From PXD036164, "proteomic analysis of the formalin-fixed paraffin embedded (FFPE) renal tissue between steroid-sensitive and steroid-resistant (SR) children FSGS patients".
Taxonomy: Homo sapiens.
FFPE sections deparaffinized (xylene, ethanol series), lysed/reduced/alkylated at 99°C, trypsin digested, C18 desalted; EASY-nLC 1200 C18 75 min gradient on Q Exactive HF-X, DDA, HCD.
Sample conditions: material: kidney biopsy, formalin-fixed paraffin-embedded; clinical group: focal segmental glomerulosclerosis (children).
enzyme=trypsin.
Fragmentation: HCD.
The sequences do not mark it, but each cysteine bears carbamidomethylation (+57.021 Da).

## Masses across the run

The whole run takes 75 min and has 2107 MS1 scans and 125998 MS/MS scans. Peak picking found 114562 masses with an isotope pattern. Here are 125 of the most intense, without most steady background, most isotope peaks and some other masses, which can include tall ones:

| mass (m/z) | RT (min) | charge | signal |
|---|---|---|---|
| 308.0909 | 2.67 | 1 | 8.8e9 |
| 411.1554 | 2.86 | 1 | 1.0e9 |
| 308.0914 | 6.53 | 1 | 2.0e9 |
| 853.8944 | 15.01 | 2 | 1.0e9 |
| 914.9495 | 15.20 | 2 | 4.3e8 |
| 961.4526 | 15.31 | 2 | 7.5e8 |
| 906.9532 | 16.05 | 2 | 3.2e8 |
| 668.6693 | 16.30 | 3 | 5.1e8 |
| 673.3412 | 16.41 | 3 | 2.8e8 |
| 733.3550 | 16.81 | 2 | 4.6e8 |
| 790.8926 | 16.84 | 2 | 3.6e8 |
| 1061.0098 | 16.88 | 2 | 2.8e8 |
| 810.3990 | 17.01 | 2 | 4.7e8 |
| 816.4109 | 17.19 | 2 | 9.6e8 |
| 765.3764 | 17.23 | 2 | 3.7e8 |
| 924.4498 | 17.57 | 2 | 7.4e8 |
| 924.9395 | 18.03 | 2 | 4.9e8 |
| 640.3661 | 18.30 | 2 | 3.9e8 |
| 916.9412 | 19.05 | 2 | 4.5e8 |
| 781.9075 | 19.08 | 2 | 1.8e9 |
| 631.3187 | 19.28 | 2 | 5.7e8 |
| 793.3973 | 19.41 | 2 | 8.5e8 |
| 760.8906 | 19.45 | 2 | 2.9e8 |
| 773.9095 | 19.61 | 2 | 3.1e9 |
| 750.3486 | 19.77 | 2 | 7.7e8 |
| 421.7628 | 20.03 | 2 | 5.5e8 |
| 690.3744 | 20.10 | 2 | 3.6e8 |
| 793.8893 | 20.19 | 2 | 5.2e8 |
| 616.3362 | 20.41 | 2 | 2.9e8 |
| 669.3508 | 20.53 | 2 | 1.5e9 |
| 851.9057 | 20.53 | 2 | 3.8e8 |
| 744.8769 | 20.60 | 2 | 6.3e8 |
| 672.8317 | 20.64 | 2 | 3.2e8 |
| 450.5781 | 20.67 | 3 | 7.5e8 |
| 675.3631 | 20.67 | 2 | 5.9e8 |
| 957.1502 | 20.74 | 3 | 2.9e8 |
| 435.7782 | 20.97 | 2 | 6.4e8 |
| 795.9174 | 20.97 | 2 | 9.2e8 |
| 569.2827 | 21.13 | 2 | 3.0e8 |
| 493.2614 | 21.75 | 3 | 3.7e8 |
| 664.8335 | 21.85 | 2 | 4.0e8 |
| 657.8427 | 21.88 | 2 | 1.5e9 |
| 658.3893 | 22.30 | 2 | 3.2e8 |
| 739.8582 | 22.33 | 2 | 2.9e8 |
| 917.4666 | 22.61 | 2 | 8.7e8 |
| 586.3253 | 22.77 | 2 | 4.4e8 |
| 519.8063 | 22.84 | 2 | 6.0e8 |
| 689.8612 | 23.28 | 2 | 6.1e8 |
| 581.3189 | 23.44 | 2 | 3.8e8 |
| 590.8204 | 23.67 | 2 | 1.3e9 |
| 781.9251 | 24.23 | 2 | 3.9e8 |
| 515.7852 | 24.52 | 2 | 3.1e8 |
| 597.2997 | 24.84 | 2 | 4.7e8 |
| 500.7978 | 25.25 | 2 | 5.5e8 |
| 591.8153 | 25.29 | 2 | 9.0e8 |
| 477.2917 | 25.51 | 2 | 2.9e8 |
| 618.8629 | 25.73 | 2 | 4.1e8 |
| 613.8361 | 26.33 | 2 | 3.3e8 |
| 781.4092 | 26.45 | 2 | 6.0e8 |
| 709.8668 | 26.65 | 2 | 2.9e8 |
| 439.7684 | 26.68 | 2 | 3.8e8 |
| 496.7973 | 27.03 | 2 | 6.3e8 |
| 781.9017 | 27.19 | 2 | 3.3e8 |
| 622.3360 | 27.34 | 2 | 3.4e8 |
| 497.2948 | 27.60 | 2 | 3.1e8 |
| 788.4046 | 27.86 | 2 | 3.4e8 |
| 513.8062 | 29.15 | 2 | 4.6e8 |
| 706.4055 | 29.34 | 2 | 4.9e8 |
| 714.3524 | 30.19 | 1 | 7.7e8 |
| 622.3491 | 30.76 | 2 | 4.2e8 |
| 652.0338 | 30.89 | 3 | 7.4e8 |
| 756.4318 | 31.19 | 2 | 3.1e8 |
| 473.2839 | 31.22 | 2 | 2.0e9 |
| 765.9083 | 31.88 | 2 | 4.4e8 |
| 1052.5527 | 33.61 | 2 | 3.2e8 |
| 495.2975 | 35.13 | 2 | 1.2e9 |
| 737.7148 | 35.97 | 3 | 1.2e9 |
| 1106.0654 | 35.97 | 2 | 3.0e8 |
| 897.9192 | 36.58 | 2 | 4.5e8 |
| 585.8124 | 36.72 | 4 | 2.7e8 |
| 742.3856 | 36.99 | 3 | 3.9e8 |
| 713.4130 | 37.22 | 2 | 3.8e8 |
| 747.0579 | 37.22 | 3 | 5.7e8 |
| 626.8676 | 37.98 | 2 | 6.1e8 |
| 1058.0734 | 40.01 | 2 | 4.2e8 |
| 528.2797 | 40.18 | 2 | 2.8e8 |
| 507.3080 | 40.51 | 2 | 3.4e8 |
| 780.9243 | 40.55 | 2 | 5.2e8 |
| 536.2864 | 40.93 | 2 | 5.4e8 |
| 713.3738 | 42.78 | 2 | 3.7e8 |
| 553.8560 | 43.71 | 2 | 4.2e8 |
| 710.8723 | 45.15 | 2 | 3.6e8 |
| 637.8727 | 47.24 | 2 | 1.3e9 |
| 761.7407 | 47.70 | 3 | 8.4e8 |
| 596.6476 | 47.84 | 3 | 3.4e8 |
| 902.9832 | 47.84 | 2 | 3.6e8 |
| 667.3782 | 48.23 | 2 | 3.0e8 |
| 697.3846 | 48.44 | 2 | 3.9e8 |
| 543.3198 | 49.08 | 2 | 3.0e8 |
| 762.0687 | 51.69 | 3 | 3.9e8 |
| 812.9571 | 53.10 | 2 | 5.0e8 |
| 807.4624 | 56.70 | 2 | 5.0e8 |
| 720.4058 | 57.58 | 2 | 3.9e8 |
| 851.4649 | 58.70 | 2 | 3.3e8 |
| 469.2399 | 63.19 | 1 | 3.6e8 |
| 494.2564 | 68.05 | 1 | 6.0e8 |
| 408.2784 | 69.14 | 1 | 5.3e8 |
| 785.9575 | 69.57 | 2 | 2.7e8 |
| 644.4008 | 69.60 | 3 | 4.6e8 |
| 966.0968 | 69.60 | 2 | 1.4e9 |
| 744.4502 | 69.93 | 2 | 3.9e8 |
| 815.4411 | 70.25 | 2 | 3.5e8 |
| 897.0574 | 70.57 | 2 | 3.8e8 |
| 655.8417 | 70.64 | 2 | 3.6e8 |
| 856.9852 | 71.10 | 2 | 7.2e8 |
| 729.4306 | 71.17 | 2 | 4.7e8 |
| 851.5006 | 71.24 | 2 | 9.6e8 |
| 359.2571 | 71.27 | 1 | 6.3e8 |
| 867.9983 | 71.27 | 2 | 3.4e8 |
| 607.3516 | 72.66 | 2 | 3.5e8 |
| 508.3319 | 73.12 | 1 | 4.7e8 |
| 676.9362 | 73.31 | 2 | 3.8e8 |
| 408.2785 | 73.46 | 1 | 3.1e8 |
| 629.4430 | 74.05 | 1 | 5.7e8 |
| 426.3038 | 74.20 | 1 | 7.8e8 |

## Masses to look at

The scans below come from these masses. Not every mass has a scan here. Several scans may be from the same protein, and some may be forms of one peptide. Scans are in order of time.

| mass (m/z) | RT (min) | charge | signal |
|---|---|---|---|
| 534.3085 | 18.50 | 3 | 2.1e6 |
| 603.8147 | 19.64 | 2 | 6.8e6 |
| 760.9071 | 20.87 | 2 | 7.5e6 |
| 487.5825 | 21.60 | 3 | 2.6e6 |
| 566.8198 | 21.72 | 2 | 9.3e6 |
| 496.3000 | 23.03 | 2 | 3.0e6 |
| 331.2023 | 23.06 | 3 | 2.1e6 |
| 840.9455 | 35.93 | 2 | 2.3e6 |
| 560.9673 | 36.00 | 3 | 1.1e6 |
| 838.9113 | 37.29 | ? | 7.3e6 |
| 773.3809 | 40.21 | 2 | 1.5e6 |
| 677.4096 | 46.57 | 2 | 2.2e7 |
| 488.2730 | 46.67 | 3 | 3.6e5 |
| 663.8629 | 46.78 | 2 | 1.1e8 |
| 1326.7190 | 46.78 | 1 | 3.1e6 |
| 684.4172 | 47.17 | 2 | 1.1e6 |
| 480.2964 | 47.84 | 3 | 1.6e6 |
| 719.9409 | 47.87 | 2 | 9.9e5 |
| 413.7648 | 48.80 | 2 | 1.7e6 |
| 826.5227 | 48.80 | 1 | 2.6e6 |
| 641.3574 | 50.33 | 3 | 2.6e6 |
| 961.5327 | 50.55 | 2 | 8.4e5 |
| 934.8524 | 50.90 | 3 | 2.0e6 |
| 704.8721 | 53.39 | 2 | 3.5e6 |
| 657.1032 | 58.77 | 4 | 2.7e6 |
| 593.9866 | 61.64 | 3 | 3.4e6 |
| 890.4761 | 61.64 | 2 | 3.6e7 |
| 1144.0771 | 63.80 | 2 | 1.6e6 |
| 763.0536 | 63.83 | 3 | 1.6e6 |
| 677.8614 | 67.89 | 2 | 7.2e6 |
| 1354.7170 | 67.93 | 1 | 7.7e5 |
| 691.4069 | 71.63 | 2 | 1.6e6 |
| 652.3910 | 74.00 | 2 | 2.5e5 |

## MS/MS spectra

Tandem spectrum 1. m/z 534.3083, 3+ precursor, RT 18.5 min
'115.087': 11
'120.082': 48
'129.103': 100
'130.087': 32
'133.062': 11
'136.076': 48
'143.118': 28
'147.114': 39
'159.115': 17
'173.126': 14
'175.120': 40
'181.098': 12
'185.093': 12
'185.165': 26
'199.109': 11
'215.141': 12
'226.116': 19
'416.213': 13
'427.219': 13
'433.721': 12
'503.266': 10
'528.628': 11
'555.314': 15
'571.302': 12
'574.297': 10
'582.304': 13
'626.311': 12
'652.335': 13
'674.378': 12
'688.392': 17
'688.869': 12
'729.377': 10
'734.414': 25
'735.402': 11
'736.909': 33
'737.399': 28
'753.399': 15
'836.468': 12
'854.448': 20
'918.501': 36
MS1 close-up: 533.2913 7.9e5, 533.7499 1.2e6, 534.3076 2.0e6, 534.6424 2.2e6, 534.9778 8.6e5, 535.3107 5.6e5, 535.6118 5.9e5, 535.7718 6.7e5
Peptide matches:
1. KPTLDKPSPE(+14.02)TFVK	0.35
From: Very-long-chain 3-oxoacyl-CoA reductase (HSD17B12, Q53GQ0), if the peptide is right
Peak identities: 147.114 y1 | 734.414 y6 | 918.501 y8 | 736.909 y13(2+) | 555.314 b5 | 129.103 y1-H2O | 130.087 y1-NH3 | 528.628 prec-NH3(3+) | 427.219 internal PTLD | 120.082 Imm-F

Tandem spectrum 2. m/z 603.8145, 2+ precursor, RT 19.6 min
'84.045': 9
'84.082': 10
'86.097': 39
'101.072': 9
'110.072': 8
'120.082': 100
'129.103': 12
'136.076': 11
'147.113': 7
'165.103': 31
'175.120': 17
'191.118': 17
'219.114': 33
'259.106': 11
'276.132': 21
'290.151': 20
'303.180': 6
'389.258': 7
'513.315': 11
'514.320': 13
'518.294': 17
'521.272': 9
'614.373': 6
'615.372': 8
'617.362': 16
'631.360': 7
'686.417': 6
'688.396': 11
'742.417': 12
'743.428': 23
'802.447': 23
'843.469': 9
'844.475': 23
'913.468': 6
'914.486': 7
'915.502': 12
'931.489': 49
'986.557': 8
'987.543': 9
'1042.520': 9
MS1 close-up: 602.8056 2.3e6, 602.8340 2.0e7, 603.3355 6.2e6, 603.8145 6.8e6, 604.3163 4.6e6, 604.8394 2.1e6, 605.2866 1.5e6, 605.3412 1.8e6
Peptide matches:
1. FQENAVEITR	0.99
From: Laminin subunit alpha-1 (LAMA1, P25391)
Peak identities: 175.120 y1 | 389.258 y3 | 518.294 y4 | 617.362 y5 | 688.396 y6 | 802.447 y7 | 931.489 y8 | 276.132 b2 | 913.468 y8-H2O | 1042.520 y9-NH3 | 521.272 y9-H2O(2+) | 259.106 b2-NH3 | 84.045 Imm-E-H2O | 86.097 Imm-L/I | 101.072 Imm-Q | 120.082 Imm-F

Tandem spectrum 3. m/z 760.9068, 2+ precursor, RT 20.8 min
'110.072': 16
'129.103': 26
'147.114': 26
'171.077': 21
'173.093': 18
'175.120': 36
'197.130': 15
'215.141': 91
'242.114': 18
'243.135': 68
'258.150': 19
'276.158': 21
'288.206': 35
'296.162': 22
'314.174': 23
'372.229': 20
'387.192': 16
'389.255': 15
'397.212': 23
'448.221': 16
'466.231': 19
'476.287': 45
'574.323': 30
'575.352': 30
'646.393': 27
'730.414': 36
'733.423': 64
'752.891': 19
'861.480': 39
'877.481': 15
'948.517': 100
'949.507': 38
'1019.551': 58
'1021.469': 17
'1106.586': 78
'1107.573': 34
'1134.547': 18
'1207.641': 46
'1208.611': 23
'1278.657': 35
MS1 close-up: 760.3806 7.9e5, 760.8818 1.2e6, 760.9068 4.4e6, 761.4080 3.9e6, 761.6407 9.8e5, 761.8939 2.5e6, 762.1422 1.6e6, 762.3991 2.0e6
Peptide matches:
1. ELATSASQSAVSTLR	0.99
From: Laminin subunit alpha-1 (LAMA1, P25391)
Peak identities: 175.120 y1 | 288.206 y2 | 389.255 y3 | 476.287 y4 | 575.352 y5 | 646.393 y6 | 733.423 y7 | 861.480 y8 | 948.517 y9 | 1019.551 y10 | 1106.586 y11 | 1207.641 y12 | 1278.657 y13 | 243.135 b2 | 314.174 b3 | 372.229 y3-NH3 | 296.162 b3-H2O | 397.212 b4-H2O | 215.141 a2 | 173.093 internal AT

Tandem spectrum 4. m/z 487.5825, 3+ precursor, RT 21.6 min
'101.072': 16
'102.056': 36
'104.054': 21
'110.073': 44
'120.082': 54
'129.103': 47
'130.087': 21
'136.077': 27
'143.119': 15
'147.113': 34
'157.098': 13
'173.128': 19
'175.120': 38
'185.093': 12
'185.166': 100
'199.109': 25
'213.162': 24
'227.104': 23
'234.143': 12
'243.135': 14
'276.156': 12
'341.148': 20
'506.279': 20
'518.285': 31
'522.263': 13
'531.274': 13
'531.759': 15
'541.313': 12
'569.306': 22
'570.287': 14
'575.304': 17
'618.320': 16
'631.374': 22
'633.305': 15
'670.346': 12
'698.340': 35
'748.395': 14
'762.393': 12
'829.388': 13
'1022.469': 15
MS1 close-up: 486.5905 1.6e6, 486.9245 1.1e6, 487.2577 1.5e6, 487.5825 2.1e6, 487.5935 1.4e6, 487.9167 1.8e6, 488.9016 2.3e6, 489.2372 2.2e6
Peptide matches:
1. LVPENFQDFHSK	0.90
From: Laminin subunit alpha-1 (LAMA1, P25391)
Peak identities: 147.113 y1 | 234.143 y2 | 633.305 y5 | 1022.469 y8 | 213.162 b2 | 129.103 y1-H2O | 130.087 y1-NH3 | 185.166 a2 | 341.148 internal PEN | 101.072 Imm-Q | 102.056 Imm-E | 110.073 Imm-H | 120.082 Imm-F

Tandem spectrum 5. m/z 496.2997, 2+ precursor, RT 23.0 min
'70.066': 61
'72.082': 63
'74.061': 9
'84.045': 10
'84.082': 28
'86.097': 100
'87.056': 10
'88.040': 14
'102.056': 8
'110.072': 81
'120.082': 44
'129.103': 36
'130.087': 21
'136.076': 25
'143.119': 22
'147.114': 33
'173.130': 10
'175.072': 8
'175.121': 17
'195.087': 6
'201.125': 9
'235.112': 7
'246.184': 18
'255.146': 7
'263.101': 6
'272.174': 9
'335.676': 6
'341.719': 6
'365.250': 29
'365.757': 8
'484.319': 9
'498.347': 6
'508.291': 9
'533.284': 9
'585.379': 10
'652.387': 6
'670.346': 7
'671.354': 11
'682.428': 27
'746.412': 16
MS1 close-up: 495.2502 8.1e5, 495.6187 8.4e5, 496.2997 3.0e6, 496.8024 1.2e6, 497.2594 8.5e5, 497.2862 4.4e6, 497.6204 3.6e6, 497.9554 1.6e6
Peptide matches:
1. FDVK(+14.02)IEVK	0.20
2. FDVKIE(+14.02)VK	0.10
The doubt is over which residue is modified.
From: Sodium/potassium-transporting ATPase subunit beta-1 (ATP1B1, P05026), if the peptide is right
Peak identities for the leading candidate: 147.114 y1 | 246.184 y2 | 365.250 y6(2+) | 263.101 b2 | 746.412 b6 | 129.103 y1-H2O | 130.087 y1-NH3 | 235.112 a2 | 484.319 internal VK(+14.02)IE | 72.082 Imm-V | 84.045 Imm-E-H2O | 84.082 Imm-K-NH3 | 86.097 Imm-L/I | 88.040 Imm-D | 102.056 Imm-E | 120.082 Imm-F

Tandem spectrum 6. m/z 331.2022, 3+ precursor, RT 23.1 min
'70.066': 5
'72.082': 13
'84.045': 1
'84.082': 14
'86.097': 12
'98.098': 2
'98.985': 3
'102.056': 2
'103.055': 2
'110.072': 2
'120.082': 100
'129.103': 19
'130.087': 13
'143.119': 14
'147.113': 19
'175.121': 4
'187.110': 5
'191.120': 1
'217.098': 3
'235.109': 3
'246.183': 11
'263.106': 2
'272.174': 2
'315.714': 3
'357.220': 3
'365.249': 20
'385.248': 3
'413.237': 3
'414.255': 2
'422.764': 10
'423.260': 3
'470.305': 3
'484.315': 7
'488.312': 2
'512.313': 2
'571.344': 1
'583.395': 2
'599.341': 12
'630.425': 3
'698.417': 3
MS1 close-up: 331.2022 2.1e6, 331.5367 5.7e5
Peptide matches:
1. FDVK(+14.02)IEVK	0.90
From: Sodium/potassium-transporting ATPase subunit beta-1 (ATP1B1, P05026)
Peak identities: 147.113 y1 | 246.183 y2 | 488.312 y4 | 630.425 y5 | 315.714 y5(2+) | 365.249 y6(2+) | 422.764 y7(2+) | 263.106 b2 | 129.103 y1-H2O | 130.087 y1-NH3 | 357.220 y3-H2O | 470.305 y4-H2O | 414.255 y7-NH3(2+) | 235.109 a2 | 385.248 internal K(+14.02)IE | 484.315 internal VK(+14.02)IE | 72.082 Imm-V | 84.045 Imm-E-H2O | 84.082 Imm-K-NH3 | 86.097 Imm-L/I | 102.056 Imm-E | 120.082 Imm-F

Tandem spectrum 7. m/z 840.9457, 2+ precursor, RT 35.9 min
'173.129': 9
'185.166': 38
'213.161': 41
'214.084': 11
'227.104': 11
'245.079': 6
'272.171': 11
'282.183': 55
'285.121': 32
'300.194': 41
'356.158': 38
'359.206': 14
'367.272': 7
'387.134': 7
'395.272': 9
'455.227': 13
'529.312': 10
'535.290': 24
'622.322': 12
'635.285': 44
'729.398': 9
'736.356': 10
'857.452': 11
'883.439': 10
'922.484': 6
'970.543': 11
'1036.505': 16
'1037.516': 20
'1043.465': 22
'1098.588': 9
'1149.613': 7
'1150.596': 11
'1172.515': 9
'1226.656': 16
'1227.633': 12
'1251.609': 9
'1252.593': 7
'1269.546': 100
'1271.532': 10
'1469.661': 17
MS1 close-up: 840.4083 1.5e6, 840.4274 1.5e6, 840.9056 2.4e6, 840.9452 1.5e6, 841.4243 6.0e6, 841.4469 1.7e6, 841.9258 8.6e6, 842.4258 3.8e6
Peptide matches:
1. (+27.99)-GQAAVQQLQAEGLSPR	0.90
From: Carbonyl reductase [NADPH] 1 (CBR1, P16152) (or a close relative)
Peak identities: 272.171 y2 | 359.206 y3 | 529.312 y5 | 729.398 y7 | 857.452 y8 | 970.543 y9 | 1098.588 y10 | 1226.656 y11 | 214.084 b2 | 285.121 b3 | 356.158 b4 | 455.227 b5

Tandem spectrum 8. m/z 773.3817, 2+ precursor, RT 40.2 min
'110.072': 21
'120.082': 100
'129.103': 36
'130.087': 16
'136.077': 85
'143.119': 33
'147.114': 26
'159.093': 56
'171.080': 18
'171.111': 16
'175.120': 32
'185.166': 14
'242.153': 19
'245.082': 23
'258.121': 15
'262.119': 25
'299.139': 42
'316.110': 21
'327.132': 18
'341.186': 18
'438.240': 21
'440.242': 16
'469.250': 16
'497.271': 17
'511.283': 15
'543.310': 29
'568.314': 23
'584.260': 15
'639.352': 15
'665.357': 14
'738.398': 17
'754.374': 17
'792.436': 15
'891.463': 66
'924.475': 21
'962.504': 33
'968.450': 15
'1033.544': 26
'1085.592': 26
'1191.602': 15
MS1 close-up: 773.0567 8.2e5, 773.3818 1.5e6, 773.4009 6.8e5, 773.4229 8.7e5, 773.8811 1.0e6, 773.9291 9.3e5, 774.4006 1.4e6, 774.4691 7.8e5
Peptide matches:
1. YYWAAPEAYLGNK	0.99
From: Laminin subunit alpha-1 (LAMA1, P25391)
Peak identities: 147.114 y1 | 665.357 y6 | 891.463 y8 | 962.504 y9 | 1033.544 y10 | 327.132 b2 | 584.260 b4 | 129.103 y1-H2O | 130.087 y1-NH3 | 299.139 a2 | 136.077 Imm-Y | 159.093 Imm-W

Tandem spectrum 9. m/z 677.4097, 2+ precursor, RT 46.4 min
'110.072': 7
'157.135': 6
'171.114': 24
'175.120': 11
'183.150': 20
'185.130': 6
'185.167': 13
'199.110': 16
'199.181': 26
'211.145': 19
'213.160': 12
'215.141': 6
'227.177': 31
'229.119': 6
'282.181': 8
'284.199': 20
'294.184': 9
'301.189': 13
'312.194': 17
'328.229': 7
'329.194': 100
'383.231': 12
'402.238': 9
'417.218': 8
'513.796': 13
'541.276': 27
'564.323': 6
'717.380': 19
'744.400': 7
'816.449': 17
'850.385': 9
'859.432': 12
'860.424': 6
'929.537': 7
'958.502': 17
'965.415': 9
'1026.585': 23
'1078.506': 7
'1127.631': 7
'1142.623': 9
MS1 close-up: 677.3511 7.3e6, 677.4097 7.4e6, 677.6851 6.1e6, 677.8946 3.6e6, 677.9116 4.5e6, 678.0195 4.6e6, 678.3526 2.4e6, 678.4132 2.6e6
Peptide matches:
1. ILTPLVSLDTPGK	0.99
From: Glyoxalase domain-containing protein 4 (GLOD4, Q9HC38)
Peak identities: 301.189 y3 | 402.238 y4 | 717.380 y7 | 816.449 y8 | 929.537 y9 | 1026.585 y10 | 513.796 y10(2+) | 1127.631 y11 | 564.323 y11(2+) | 227.177 b2 | 328.229 b3 | 199.181 a2
Another precursor seems to contribute: TPLAVELEVLDGHDPDPGR (3+, m/z 677.35): 175.120 y1 | 199.110 b2 | 312.194 b3 | 329.194 y3 | 383.231 b4 | 541.276 y5 | 850.385 y8 | 965.415 y9

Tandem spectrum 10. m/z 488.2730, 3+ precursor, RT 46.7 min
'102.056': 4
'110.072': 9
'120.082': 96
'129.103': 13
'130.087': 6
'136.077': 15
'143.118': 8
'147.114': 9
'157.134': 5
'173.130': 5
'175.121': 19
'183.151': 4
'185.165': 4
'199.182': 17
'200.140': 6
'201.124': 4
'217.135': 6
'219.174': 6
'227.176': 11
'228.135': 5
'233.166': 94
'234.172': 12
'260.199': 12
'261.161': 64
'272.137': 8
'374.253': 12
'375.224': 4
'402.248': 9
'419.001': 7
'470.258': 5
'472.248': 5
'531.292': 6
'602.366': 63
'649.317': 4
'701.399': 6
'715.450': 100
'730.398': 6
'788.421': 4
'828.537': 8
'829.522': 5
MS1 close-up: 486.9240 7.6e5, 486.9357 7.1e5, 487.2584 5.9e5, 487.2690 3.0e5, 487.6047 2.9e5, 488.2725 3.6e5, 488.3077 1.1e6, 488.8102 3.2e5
Peptide matches:
1. LADVLYSGLENIR	0.90
From: Laminin subunit alpha-1 (LAMA1, P25391)
Peak identities: 175.121 y1 | 402.248 y3 | 531.292 y4 | 701.399 y6 | 157.134 a2 | 102.056 Imm-E | 136.077 Imm-Y

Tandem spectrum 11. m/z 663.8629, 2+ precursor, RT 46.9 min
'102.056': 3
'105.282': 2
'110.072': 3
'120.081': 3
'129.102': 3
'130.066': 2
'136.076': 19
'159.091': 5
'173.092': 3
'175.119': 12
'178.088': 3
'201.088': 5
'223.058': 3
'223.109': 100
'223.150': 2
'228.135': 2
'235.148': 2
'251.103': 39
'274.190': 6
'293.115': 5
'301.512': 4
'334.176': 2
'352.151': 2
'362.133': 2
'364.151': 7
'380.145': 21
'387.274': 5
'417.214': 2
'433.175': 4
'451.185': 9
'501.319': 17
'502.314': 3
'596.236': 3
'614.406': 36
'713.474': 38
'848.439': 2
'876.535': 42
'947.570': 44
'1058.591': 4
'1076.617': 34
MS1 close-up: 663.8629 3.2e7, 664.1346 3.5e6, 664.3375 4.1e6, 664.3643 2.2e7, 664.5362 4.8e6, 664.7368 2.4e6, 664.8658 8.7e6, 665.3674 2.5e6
Peptide matches:
1. SYEAYVLNIVR	0.99
From: Sodium/potassium-transporting ATPase subunit beta-1 (ATP1B1, P05026)
Peak identities: 175.119 y1 | 274.190 y2 | 387.274 y3 | 501.319 y4 | 614.406 y5 | 713.474 y6 | 876.535 y7 | 947.570 y8 | 1076.617 y9 | 251.103 b2 | 380.145 b3 | 451.185 b4 | 1058.591 y9-H2O | 362.133 b3-H2O | 433.175 b4-H2O | 596.236 b5-H2O | 223.109 a2 | 352.151 a3 | 173.092 internal EA-CO | 201.088 internal EA | 228.135 internal LN | 293.115 internal YE | 334.176 internal AYV | 364.151 internal YEA | 102.056 Imm-E | 136.076 Imm-Y

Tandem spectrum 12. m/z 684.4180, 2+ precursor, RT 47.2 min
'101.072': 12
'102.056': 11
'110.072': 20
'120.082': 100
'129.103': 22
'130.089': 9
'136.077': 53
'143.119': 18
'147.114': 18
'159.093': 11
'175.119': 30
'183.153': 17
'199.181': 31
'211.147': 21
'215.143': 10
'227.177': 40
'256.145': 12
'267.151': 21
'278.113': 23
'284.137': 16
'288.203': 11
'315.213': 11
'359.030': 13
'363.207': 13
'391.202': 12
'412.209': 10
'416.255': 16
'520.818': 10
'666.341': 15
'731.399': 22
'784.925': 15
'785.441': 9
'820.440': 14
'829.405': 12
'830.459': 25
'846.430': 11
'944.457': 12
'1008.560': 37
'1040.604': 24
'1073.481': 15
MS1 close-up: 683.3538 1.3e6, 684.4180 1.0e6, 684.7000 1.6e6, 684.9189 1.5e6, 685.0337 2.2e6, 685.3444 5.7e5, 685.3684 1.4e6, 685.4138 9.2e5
Peptide matches: unknown

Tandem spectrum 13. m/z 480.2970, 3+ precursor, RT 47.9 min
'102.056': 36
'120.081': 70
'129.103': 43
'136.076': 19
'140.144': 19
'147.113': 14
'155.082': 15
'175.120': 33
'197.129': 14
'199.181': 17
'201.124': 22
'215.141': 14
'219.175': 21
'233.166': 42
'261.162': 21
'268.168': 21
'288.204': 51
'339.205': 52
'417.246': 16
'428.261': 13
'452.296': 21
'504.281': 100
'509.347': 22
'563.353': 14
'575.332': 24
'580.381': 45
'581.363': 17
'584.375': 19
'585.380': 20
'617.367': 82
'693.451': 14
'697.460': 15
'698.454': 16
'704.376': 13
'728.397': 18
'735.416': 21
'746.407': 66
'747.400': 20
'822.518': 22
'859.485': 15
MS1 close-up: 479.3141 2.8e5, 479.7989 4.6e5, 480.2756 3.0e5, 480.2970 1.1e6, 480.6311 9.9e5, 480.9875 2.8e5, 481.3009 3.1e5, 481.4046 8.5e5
Peptide matches:
1. KLPGIALELSELR	0.99
From: Laminin subunit alpha-1 (LAMA1, P25391)
Peak identities: 175.120 y1 | 288.204 y2 | 417.246 y3 | 504.281 y4 | 617.367 y5 | 746.407 y6 | 859.485 y7 | 509.347 b5 | 580.381 b6 | 822.518 b8 | 728.397 y6-H2O | 563.353 b6-NH3 | 155.082 internal PG | 201.124 internal LS | 268.168 internal LPG | 339.205 internal PGIA | 102.056 Imm-E

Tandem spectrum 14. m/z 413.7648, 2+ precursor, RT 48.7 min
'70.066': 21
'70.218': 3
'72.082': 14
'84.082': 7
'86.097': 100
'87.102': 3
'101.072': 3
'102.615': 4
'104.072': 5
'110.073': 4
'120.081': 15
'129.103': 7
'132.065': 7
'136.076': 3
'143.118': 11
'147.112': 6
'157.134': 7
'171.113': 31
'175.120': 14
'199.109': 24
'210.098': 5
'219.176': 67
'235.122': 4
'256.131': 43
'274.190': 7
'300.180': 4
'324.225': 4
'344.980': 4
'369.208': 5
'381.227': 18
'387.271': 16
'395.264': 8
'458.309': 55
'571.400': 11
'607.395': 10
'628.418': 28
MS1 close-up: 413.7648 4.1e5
Peptide matches:
1. (+27.99)-GIGLAIVR	0.90
From: Carbonyl reductase [NADPH] 1 (CBR1, P16152)
Peak identities: 175.120 y1 | 274.190 y2 | 387.271 y3 | 458.309 y4 | 571.400 y5 | 628.418 y6 | 199.109 b2 | 256.131 b3 | 369.208 b4 | 171.113 a2 | 72.082 Imm-V | 86.097 Imm-L/I | 87.102 Imm-L/I isotope

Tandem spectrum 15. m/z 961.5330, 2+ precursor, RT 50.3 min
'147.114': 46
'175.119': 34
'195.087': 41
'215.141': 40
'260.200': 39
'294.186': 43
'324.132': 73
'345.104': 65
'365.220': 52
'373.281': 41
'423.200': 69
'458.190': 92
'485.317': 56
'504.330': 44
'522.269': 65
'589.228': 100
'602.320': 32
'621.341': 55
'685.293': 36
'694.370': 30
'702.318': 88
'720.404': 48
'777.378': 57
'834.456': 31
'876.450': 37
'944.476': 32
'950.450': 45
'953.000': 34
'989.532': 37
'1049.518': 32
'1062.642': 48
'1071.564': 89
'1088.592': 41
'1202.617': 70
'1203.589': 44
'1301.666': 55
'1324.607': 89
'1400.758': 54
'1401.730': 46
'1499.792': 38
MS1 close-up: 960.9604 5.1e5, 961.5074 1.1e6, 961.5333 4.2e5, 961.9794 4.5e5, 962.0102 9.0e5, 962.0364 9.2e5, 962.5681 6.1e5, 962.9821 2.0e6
Peptide matches:
1. K(+14.02)EYGGLDVLVNNAGIAFK	0.50
2. KE(+14.02)YGGLDVLVNNAGIAFK	0.20
3. KEYGGLD(+14.02)VLVNNAGIAFK	0.15
The doubt is over which residue is modified.
From: Carbonyl reductase [NADPH] 1 (CBR1, P16152)
Peak identities for the leading candidate: 147.114 y1 | 294.186 y2 | 365.220 y3 | 720.404 y7 | 834.456 y8 | 777.378 b7 | 876.450 b8 | 989.532 b9 | 1088.592 b10 | 694.370 b13(2+) | 1071.564 b10-NH3 | 953.000 prec-NH3(2+)

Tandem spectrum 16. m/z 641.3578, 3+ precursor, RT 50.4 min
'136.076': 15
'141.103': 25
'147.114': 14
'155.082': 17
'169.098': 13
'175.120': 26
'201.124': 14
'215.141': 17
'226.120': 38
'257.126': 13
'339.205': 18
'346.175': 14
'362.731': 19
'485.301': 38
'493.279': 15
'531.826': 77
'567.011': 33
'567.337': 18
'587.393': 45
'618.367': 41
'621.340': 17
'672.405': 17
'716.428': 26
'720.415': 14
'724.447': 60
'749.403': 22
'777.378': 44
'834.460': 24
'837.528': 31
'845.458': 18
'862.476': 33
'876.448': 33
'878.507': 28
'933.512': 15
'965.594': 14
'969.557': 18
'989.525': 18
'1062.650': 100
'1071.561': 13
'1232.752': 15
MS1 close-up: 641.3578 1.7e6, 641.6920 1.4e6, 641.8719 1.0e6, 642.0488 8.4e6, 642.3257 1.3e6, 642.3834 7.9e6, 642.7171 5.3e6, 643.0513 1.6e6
Peptide matches:
1. K(+14.02)EYGGLDVLVNNAGIAFK	0.25
2. KE(+14.02)YGGLDVLVNNAGIAFK	0.10
3. KEYGGLD(+14.02)VLVNNAGIAFK	0.05
The doubt is over which residue is modified.
From: Carbonyl reductase [NADPH] 1 (CBR1, P16152), if the peptide is right
Peak identities for the leading candidate: 147.114 y1 | 720.415 y7 | 834.460 y8 | 933.512 y9 | 777.378 b7 | 876.448 b8 | 989.525 b9 | 1071.561 b10-NH3 | 136.076 Imm-Y

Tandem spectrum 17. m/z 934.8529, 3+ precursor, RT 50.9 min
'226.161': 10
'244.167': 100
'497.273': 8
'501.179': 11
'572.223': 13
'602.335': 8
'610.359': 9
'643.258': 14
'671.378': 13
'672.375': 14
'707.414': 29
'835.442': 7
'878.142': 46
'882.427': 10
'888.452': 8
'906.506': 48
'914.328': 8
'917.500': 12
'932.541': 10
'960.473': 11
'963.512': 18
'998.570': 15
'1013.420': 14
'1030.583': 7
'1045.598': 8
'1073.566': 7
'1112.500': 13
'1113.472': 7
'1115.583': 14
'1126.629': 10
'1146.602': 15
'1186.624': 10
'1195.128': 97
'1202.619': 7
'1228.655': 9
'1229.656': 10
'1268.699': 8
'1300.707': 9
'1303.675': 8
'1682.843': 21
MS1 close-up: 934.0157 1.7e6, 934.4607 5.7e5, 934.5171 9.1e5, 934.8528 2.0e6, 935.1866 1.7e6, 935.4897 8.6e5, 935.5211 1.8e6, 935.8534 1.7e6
Peptide matches:
1. VAPPGLTQIPQIQK(+27.99)TEISFRPNDPK	0.30
From: Sodium/potassium-transporting ATPase subunit beta-1 (ATP1B1, P05026), if the peptide is right
Peak identities: 244.167 y2 | 960.473 y8 | 1073.566 y9 | 1202.619 y10 | 1303.675 y11 | 963.512 y16(2+) | 878.142 y23(3+) | 497.273 internal PGLTQ | 610.359 internal PGLTQI

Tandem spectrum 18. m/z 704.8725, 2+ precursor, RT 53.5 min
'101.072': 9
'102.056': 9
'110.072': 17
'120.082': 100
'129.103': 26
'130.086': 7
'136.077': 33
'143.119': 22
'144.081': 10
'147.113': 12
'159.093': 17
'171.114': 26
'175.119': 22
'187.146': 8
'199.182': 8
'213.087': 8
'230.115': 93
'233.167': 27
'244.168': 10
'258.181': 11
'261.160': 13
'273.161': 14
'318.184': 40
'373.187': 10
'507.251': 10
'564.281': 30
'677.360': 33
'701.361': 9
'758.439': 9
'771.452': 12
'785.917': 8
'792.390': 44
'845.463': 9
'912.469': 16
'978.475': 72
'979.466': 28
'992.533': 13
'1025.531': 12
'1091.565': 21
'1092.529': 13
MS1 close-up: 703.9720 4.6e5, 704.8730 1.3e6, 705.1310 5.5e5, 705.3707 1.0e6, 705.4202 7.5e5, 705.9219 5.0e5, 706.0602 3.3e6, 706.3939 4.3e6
Peptide matches:
1. VAFLWDLGSGSTR	0.99
From: Laminin subunit alpha-1 (LAMA1, P25391)
Peak identities: 175.119 y1 | 507.251 y5 | 564.281 y6 | 677.360 y7 | 792.390 y8 | 978.475 y9 | 1091.565 y10 | 171.114 b2 | 318.184 b3 | 845.463 b7 | 143.119 a2 | 233.167 internal FL-CO | 261.160 internal FL | 120.082 Imm-F | 159.093 Imm-W

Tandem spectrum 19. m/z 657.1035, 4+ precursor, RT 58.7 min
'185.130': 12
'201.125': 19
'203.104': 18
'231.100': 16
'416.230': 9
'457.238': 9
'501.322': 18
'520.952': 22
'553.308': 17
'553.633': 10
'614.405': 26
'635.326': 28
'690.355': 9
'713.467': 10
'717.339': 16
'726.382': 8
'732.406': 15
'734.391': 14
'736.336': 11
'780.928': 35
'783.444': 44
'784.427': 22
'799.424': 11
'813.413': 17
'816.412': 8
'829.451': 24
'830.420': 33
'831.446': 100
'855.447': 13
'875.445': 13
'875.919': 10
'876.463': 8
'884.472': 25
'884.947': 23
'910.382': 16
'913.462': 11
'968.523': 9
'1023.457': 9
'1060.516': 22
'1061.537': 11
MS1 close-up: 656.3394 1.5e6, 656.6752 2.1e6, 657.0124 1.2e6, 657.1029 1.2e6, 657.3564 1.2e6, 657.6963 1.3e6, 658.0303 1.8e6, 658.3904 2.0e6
Peptide matches:
1. TEISFRPNDPK(+14.02)SYEAYVLNIVR	0.25
2. TEISFRPNDPKSYE(+14.02)AYVLNIVR	0.10
The doubt is over which residue is modified.
From: Sodium/potassium-transporting ATPase subunit beta-1 (ATP1B1, P05026), if the peptide is right
Peak identities for the leading candidate: 501.322 y4 | 614.405 y5 | 713.467 y6 | 783.444 y13(2+) | 732.406 y18(3+) | 231.100 b2 | 734.391 b6 | 831.446 b7 | 416.230 b7(2+) | 1060.516 b9 | 875.445 b15(2+) | 203.104 a2 | 201.125 internal IS | 690.355 internal PK(+14.02)SYEA

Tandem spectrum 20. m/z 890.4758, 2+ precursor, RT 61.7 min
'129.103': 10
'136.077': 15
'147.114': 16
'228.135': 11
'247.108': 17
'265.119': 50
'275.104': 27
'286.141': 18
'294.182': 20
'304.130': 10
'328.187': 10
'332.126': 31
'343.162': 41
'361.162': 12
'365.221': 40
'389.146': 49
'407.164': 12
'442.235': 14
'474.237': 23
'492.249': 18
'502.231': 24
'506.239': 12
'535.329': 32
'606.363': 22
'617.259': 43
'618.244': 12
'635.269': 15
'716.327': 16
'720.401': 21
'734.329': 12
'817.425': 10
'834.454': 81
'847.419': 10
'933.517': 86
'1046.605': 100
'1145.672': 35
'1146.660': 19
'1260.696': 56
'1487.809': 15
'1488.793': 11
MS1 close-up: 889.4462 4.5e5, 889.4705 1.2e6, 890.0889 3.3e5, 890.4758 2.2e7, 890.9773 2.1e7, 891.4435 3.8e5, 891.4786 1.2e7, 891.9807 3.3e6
Peptide matches:
1. EYGGLDVLVNNAGIAFK	0.99
From: Carbonyl reductase [NADPH] 1 (CBR1, P16152)
Peak identities: 147.114 y1 | 294.182 y2 | 365.221 y3 | 535.329 y5 | 606.363 y6 | 720.401 y7 | 834.454 y8 | 933.517 y9 | 1046.605 y10 | 1145.672 y11 | 1260.696 y12 | 1487.809 y15 | 407.164 b4 | 635.269 b6 | 734.329 b7 | 847.419 b8 | 129.103 y1-H2O | 817.425 y8-NH3 | 275.104 b2-H2O | 332.126 b3-H2O | 389.146 b4-H2O | 502.231 b5-H2O | 617.259 b6-H2O | 716.327 b7-H2O | 265.119 a2 | 228.135 internal GGL | 286.141 internal GLD | 328.187 internal LDV | 343.162 internal GGLD | 136.077 Imm-Y

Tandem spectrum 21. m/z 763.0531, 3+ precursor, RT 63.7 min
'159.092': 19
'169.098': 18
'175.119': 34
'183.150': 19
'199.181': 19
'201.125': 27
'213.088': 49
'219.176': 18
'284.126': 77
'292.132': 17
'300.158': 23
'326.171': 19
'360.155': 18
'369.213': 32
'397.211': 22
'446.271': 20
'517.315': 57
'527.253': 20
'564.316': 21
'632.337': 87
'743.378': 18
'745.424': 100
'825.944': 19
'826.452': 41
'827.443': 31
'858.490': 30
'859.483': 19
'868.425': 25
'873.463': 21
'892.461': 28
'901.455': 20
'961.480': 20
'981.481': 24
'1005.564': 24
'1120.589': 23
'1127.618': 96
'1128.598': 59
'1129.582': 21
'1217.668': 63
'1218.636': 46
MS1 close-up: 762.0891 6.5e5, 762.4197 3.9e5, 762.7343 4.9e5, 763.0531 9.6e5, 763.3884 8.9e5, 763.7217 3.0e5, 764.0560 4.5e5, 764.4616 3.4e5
Peptide matches:
1. GTTEGVYYQAPDFLLDAATVR	0.90
From: Laminin subunit alpha-1 (LAMA1, P25391)
Peak identities: 175.119 y1 | 446.271 y4 | 517.315 y5 | 632.337 y6 | 745.424 y7 | 858.490 y8 | 1005.564 y9 | 1120.589 y10 | 1217.668 y11 | 527.253 b6-H2O | 284.126 internal APD | 300.158 internal LDA | 360.155 internal PDF

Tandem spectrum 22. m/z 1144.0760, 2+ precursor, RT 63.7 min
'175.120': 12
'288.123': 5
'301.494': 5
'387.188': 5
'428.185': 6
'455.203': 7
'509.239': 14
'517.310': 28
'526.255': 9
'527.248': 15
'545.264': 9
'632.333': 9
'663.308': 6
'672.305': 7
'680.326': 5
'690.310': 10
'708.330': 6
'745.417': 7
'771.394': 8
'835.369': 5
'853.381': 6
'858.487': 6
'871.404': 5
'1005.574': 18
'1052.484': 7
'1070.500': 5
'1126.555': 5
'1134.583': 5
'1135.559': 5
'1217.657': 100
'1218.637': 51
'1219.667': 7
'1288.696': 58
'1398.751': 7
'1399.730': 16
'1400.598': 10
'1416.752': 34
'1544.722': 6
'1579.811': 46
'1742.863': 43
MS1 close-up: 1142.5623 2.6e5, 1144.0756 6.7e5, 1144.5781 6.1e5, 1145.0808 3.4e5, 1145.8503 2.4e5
The same neutral mass as scan 21, at another charge and at about the same time. The peaks in common include that scan's y1, y5, y6, y7, y9 and y11.
Peptide matches:
1. GTTEGVYYQAPDFLLDAATVR	0.99
From: Laminin subunit alpha-1 (LAMA1, P25391)
Peak identities: 175.120 y1 | 517.310 y5 | 632.333 y6 | 745.417 y7 | 1005.574 y9 | 1217.657 y11 | 1288.696 y12 | 1416.752 y13 | 1579.811 y14 | 1742.863 y15 | 545.264 b6 | 708.330 b7 | 1070.500 b10 | 1398.751 y13-H2O | 1399.730 y13-NH3 | 428.185 b5-H2O | 527.248 b6-H2O | 690.310 b7-H2O | 853.381 b8-H2O | 1052.484 b10-H2O | 680.326 a7 | 1135.559 prec-NH3(2+) | 387.188 internal TEGV

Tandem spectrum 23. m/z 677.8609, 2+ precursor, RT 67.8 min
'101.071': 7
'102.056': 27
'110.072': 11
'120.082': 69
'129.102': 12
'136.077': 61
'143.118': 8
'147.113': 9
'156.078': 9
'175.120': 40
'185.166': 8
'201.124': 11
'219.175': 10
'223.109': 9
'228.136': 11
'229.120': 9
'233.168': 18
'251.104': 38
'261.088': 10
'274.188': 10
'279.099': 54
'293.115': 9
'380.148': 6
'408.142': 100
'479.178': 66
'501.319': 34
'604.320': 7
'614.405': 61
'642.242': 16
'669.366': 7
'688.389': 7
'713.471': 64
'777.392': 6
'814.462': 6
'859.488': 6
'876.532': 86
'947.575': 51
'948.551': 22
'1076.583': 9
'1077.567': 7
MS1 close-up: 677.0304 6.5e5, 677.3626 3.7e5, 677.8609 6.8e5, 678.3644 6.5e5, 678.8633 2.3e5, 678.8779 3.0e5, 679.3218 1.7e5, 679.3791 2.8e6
Relative to scan 11, the neutral mass is about 28.00 Da heavier. Shared peaks include that scan's y1, y2, y4, y5, y6, y7 and y8. Shifted by that mass: scan 11's b2 to 279.099, b3 to 408.142, b4 to 479.178.
Peptide matches:
1. (+27.99)-SYEAYVLNIVR	0.90
From: Sodium/potassium-transporting ATPase subunit beta-1 (ATP1B1, P05026)
Peak identities: 175.120 y1 | 274.188 y2 | 501.319 y4 | 614.405 y5 | 713.471 y6 | 876.532 y7 | 947.575 y8 | 279.099 b2 | 408.142 b3 | 479.178 b4 | 642.242 b5 | 261.088 b2-H2O | 251.104 a2 | 380.148 a3 | 228.136 internal LN | 293.115 internal YE | 102.056 Imm-E | 136.077 Imm-Y

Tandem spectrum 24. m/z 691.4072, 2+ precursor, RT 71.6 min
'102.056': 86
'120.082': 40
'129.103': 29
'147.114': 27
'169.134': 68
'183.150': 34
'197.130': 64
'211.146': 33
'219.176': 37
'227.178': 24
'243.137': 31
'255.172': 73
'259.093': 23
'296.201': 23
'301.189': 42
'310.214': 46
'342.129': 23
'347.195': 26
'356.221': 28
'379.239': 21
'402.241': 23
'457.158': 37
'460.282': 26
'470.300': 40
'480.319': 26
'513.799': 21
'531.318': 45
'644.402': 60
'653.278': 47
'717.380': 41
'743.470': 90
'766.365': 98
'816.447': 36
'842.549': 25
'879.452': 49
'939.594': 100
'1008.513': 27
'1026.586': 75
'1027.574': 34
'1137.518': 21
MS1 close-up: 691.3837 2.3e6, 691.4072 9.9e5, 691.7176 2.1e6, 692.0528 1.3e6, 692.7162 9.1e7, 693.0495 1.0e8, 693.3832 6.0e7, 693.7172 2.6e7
Compared with scan 9, this peptide measures about 27.99 Da heavier. The peaks in common include scan 9's y3, y4, y7, y8, y10 and y10(2+). Shifted by that mass: that scan's b2 to 255.172, b3 to 356.221.
Peptide matches:
1. (+27.99)-ILTPLVSLDTPGK	0.85
From: Glyoxalase domain-containing protein 4 (GLOD4, Q9HC38)
Peak identities: 147.114 y1 | 301.189 y3 | 402.241 y4 | 717.380 y7 | 816.447 y8 | 1026.586 y10 | 513.799 y10(2+) | 255.172 b2 | 356.221 b3 | 129.103 y1-H2O | 227.178 a2 | 310.214 internal PLV

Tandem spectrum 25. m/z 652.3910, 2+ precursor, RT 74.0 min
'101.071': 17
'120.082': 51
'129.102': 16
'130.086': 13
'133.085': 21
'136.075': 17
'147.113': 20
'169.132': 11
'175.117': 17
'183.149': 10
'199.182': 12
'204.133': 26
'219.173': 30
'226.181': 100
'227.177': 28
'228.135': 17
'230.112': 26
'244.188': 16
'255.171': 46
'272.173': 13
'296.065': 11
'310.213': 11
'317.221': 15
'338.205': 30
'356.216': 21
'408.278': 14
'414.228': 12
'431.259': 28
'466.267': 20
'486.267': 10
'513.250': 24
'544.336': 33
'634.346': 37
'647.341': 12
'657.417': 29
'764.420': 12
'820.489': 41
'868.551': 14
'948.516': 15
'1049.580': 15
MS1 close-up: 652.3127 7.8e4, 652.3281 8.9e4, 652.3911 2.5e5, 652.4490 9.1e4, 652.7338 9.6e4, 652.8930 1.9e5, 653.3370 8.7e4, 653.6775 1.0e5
Peptide matches:
1. (+27.99)-LLTQYILNLGK	0.90
From: AP-3 complex subunit beta-1 (AP3B1, O00203)
Peak identities: 147.113 y1 | 204.133 y2 | 317.221 y3 | 431.259 y4 | 544.336 y5 | 657.417 y6 | 820.489 y7 | 1049.580 y9 | 255.171 b2 | 356.216 b3 | 647.341 b5 | 129.102 y1-H2O | 130.086 y1-NH3 | 414.228 y4-NH3 | 338.205 b3-H2O | 466.267 b4-H2O | 227.177 a2 | 228.135 internal LN | 230.112 internal TQ | 101.071 Imm-Q | 136.075 Imm-Y

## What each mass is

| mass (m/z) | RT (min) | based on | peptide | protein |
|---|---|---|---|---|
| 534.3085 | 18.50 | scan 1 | KPTLDKPSPE(+14.02)TFVK (only a guess) | HSD17B12, if the peptide is right |
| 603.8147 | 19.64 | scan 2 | FQENAVEITR | LAMA1 |
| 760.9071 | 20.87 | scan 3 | ELATSASQSAVSTLR | LAMA1 |
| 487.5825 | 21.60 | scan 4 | LVPENFQDFHSK | LAMA1 |
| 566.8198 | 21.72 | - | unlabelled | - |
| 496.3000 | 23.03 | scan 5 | FDVK(+14.02)IEVK (only a guess) | ATP1B1, if the peptide is right |
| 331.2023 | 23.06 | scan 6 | FDVK(+14.02)IEVK | ATP1B1 |
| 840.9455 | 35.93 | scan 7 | (+27.99)-GQAAVQQLQAEGLSPR | CBR1 (or a close relative) |
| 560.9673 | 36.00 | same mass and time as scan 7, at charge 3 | (+27.99)-GQAAVQQLQAEGLSPR | CBR1 (or a close relative) |
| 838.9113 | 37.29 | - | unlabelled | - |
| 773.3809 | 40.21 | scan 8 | YYWAAPEAYLGNK | LAMA1 |
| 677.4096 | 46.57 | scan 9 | ILTPLVSLDTPGK | GLOD4 |
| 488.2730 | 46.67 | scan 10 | LADVLYSGLENIR | LAMA1 |
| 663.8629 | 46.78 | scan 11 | SYEAYVLNIVR | ATP1B1 |
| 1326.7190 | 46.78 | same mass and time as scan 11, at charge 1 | SYEAYVLNIVR | ATP1B1 |
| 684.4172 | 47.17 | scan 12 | unlabelled | - |
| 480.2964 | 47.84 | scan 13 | KLPGIALELSELR | LAMA1 |
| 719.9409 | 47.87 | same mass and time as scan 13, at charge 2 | KLPGIALELSELR | LAMA1 |
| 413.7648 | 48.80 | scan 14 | (+27.99)-GIGLAIVR | CBR1 |
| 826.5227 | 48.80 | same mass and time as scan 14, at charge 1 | (+27.99)-GIGLAIVR | CBR1 |
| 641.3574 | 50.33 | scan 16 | K(+14.02)EYGGLDVLVNNAGIAFK (only a guess) | CBR1, if the peptide is right |
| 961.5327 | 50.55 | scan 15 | K(+14.02)EYGGLDVLVNNAGIAFK (site uncertain) | CBR1 |
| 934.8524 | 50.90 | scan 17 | VAPPGLTQIPQIQK(+27.99)TEISFRPNDPK (only a guess) | ATP1B1, if the peptide is right |
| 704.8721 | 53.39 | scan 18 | VAFLWDLGSGSTR | LAMA1 |
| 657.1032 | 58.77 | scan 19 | TEISFRPNDPK(+14.02)SYEAYVLNIVR (only a guess) | ATP1B1, if the peptide is right |
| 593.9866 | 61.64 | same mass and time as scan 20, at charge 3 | EYGGLDVLVNNAGIAFK | CBR1 |
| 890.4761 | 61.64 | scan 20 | EYGGLDVLVNNAGIAFK | CBR1 |
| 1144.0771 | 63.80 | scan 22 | GTTEGVYYQAPDFLLDAATVR | LAMA1 |
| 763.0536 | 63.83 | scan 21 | GTTEGVYYQAPDFLLDAATVR | LAMA1 |
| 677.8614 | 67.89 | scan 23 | (+27.99)-SYEAYVLNIVR | ATP1B1 |
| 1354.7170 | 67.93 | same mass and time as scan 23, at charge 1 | (+27.99)-SYEAYVLNIVR | ATP1B1 |
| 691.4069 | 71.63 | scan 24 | (+27.99)-ILTPLVSLDTPGK | GLOD4 |
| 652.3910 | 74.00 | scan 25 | (+27.99)-LLTQYILNLGK | AP3B1 |

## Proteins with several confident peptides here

- Scans 2, 3, 4, 8, 10, 13, 18, 21 and 22: 8 peptides of Laminin subunit alpha-1 (LAMA1, P25391). These scans cover residues 567-579, 640-651, 1189-1209, 1881-1893, 1961-1973, 1979-1988, 2013-2027 and 2176-2188 of its 3075 residues.
- Scans 6, 11 and 23: 2 peptides of Sodium/potassium-transporting ATPase subunit beta-1 (ATP1B1, P05026). These scans cover residues 97-107 and 295-302 of its 303 residues. Scans 5, 17 and 19 may belong here too.
- Scans 7, 14, 15 and 20: 4 peptides of Carbonyl reductase [NADPH] 1 (CBR1, P16152). These scans cover residues 16-23, 43-58 and 79-96 of its 277 residues. 1 of the peptides could also come from a close relative. Scan 16 may belong here too.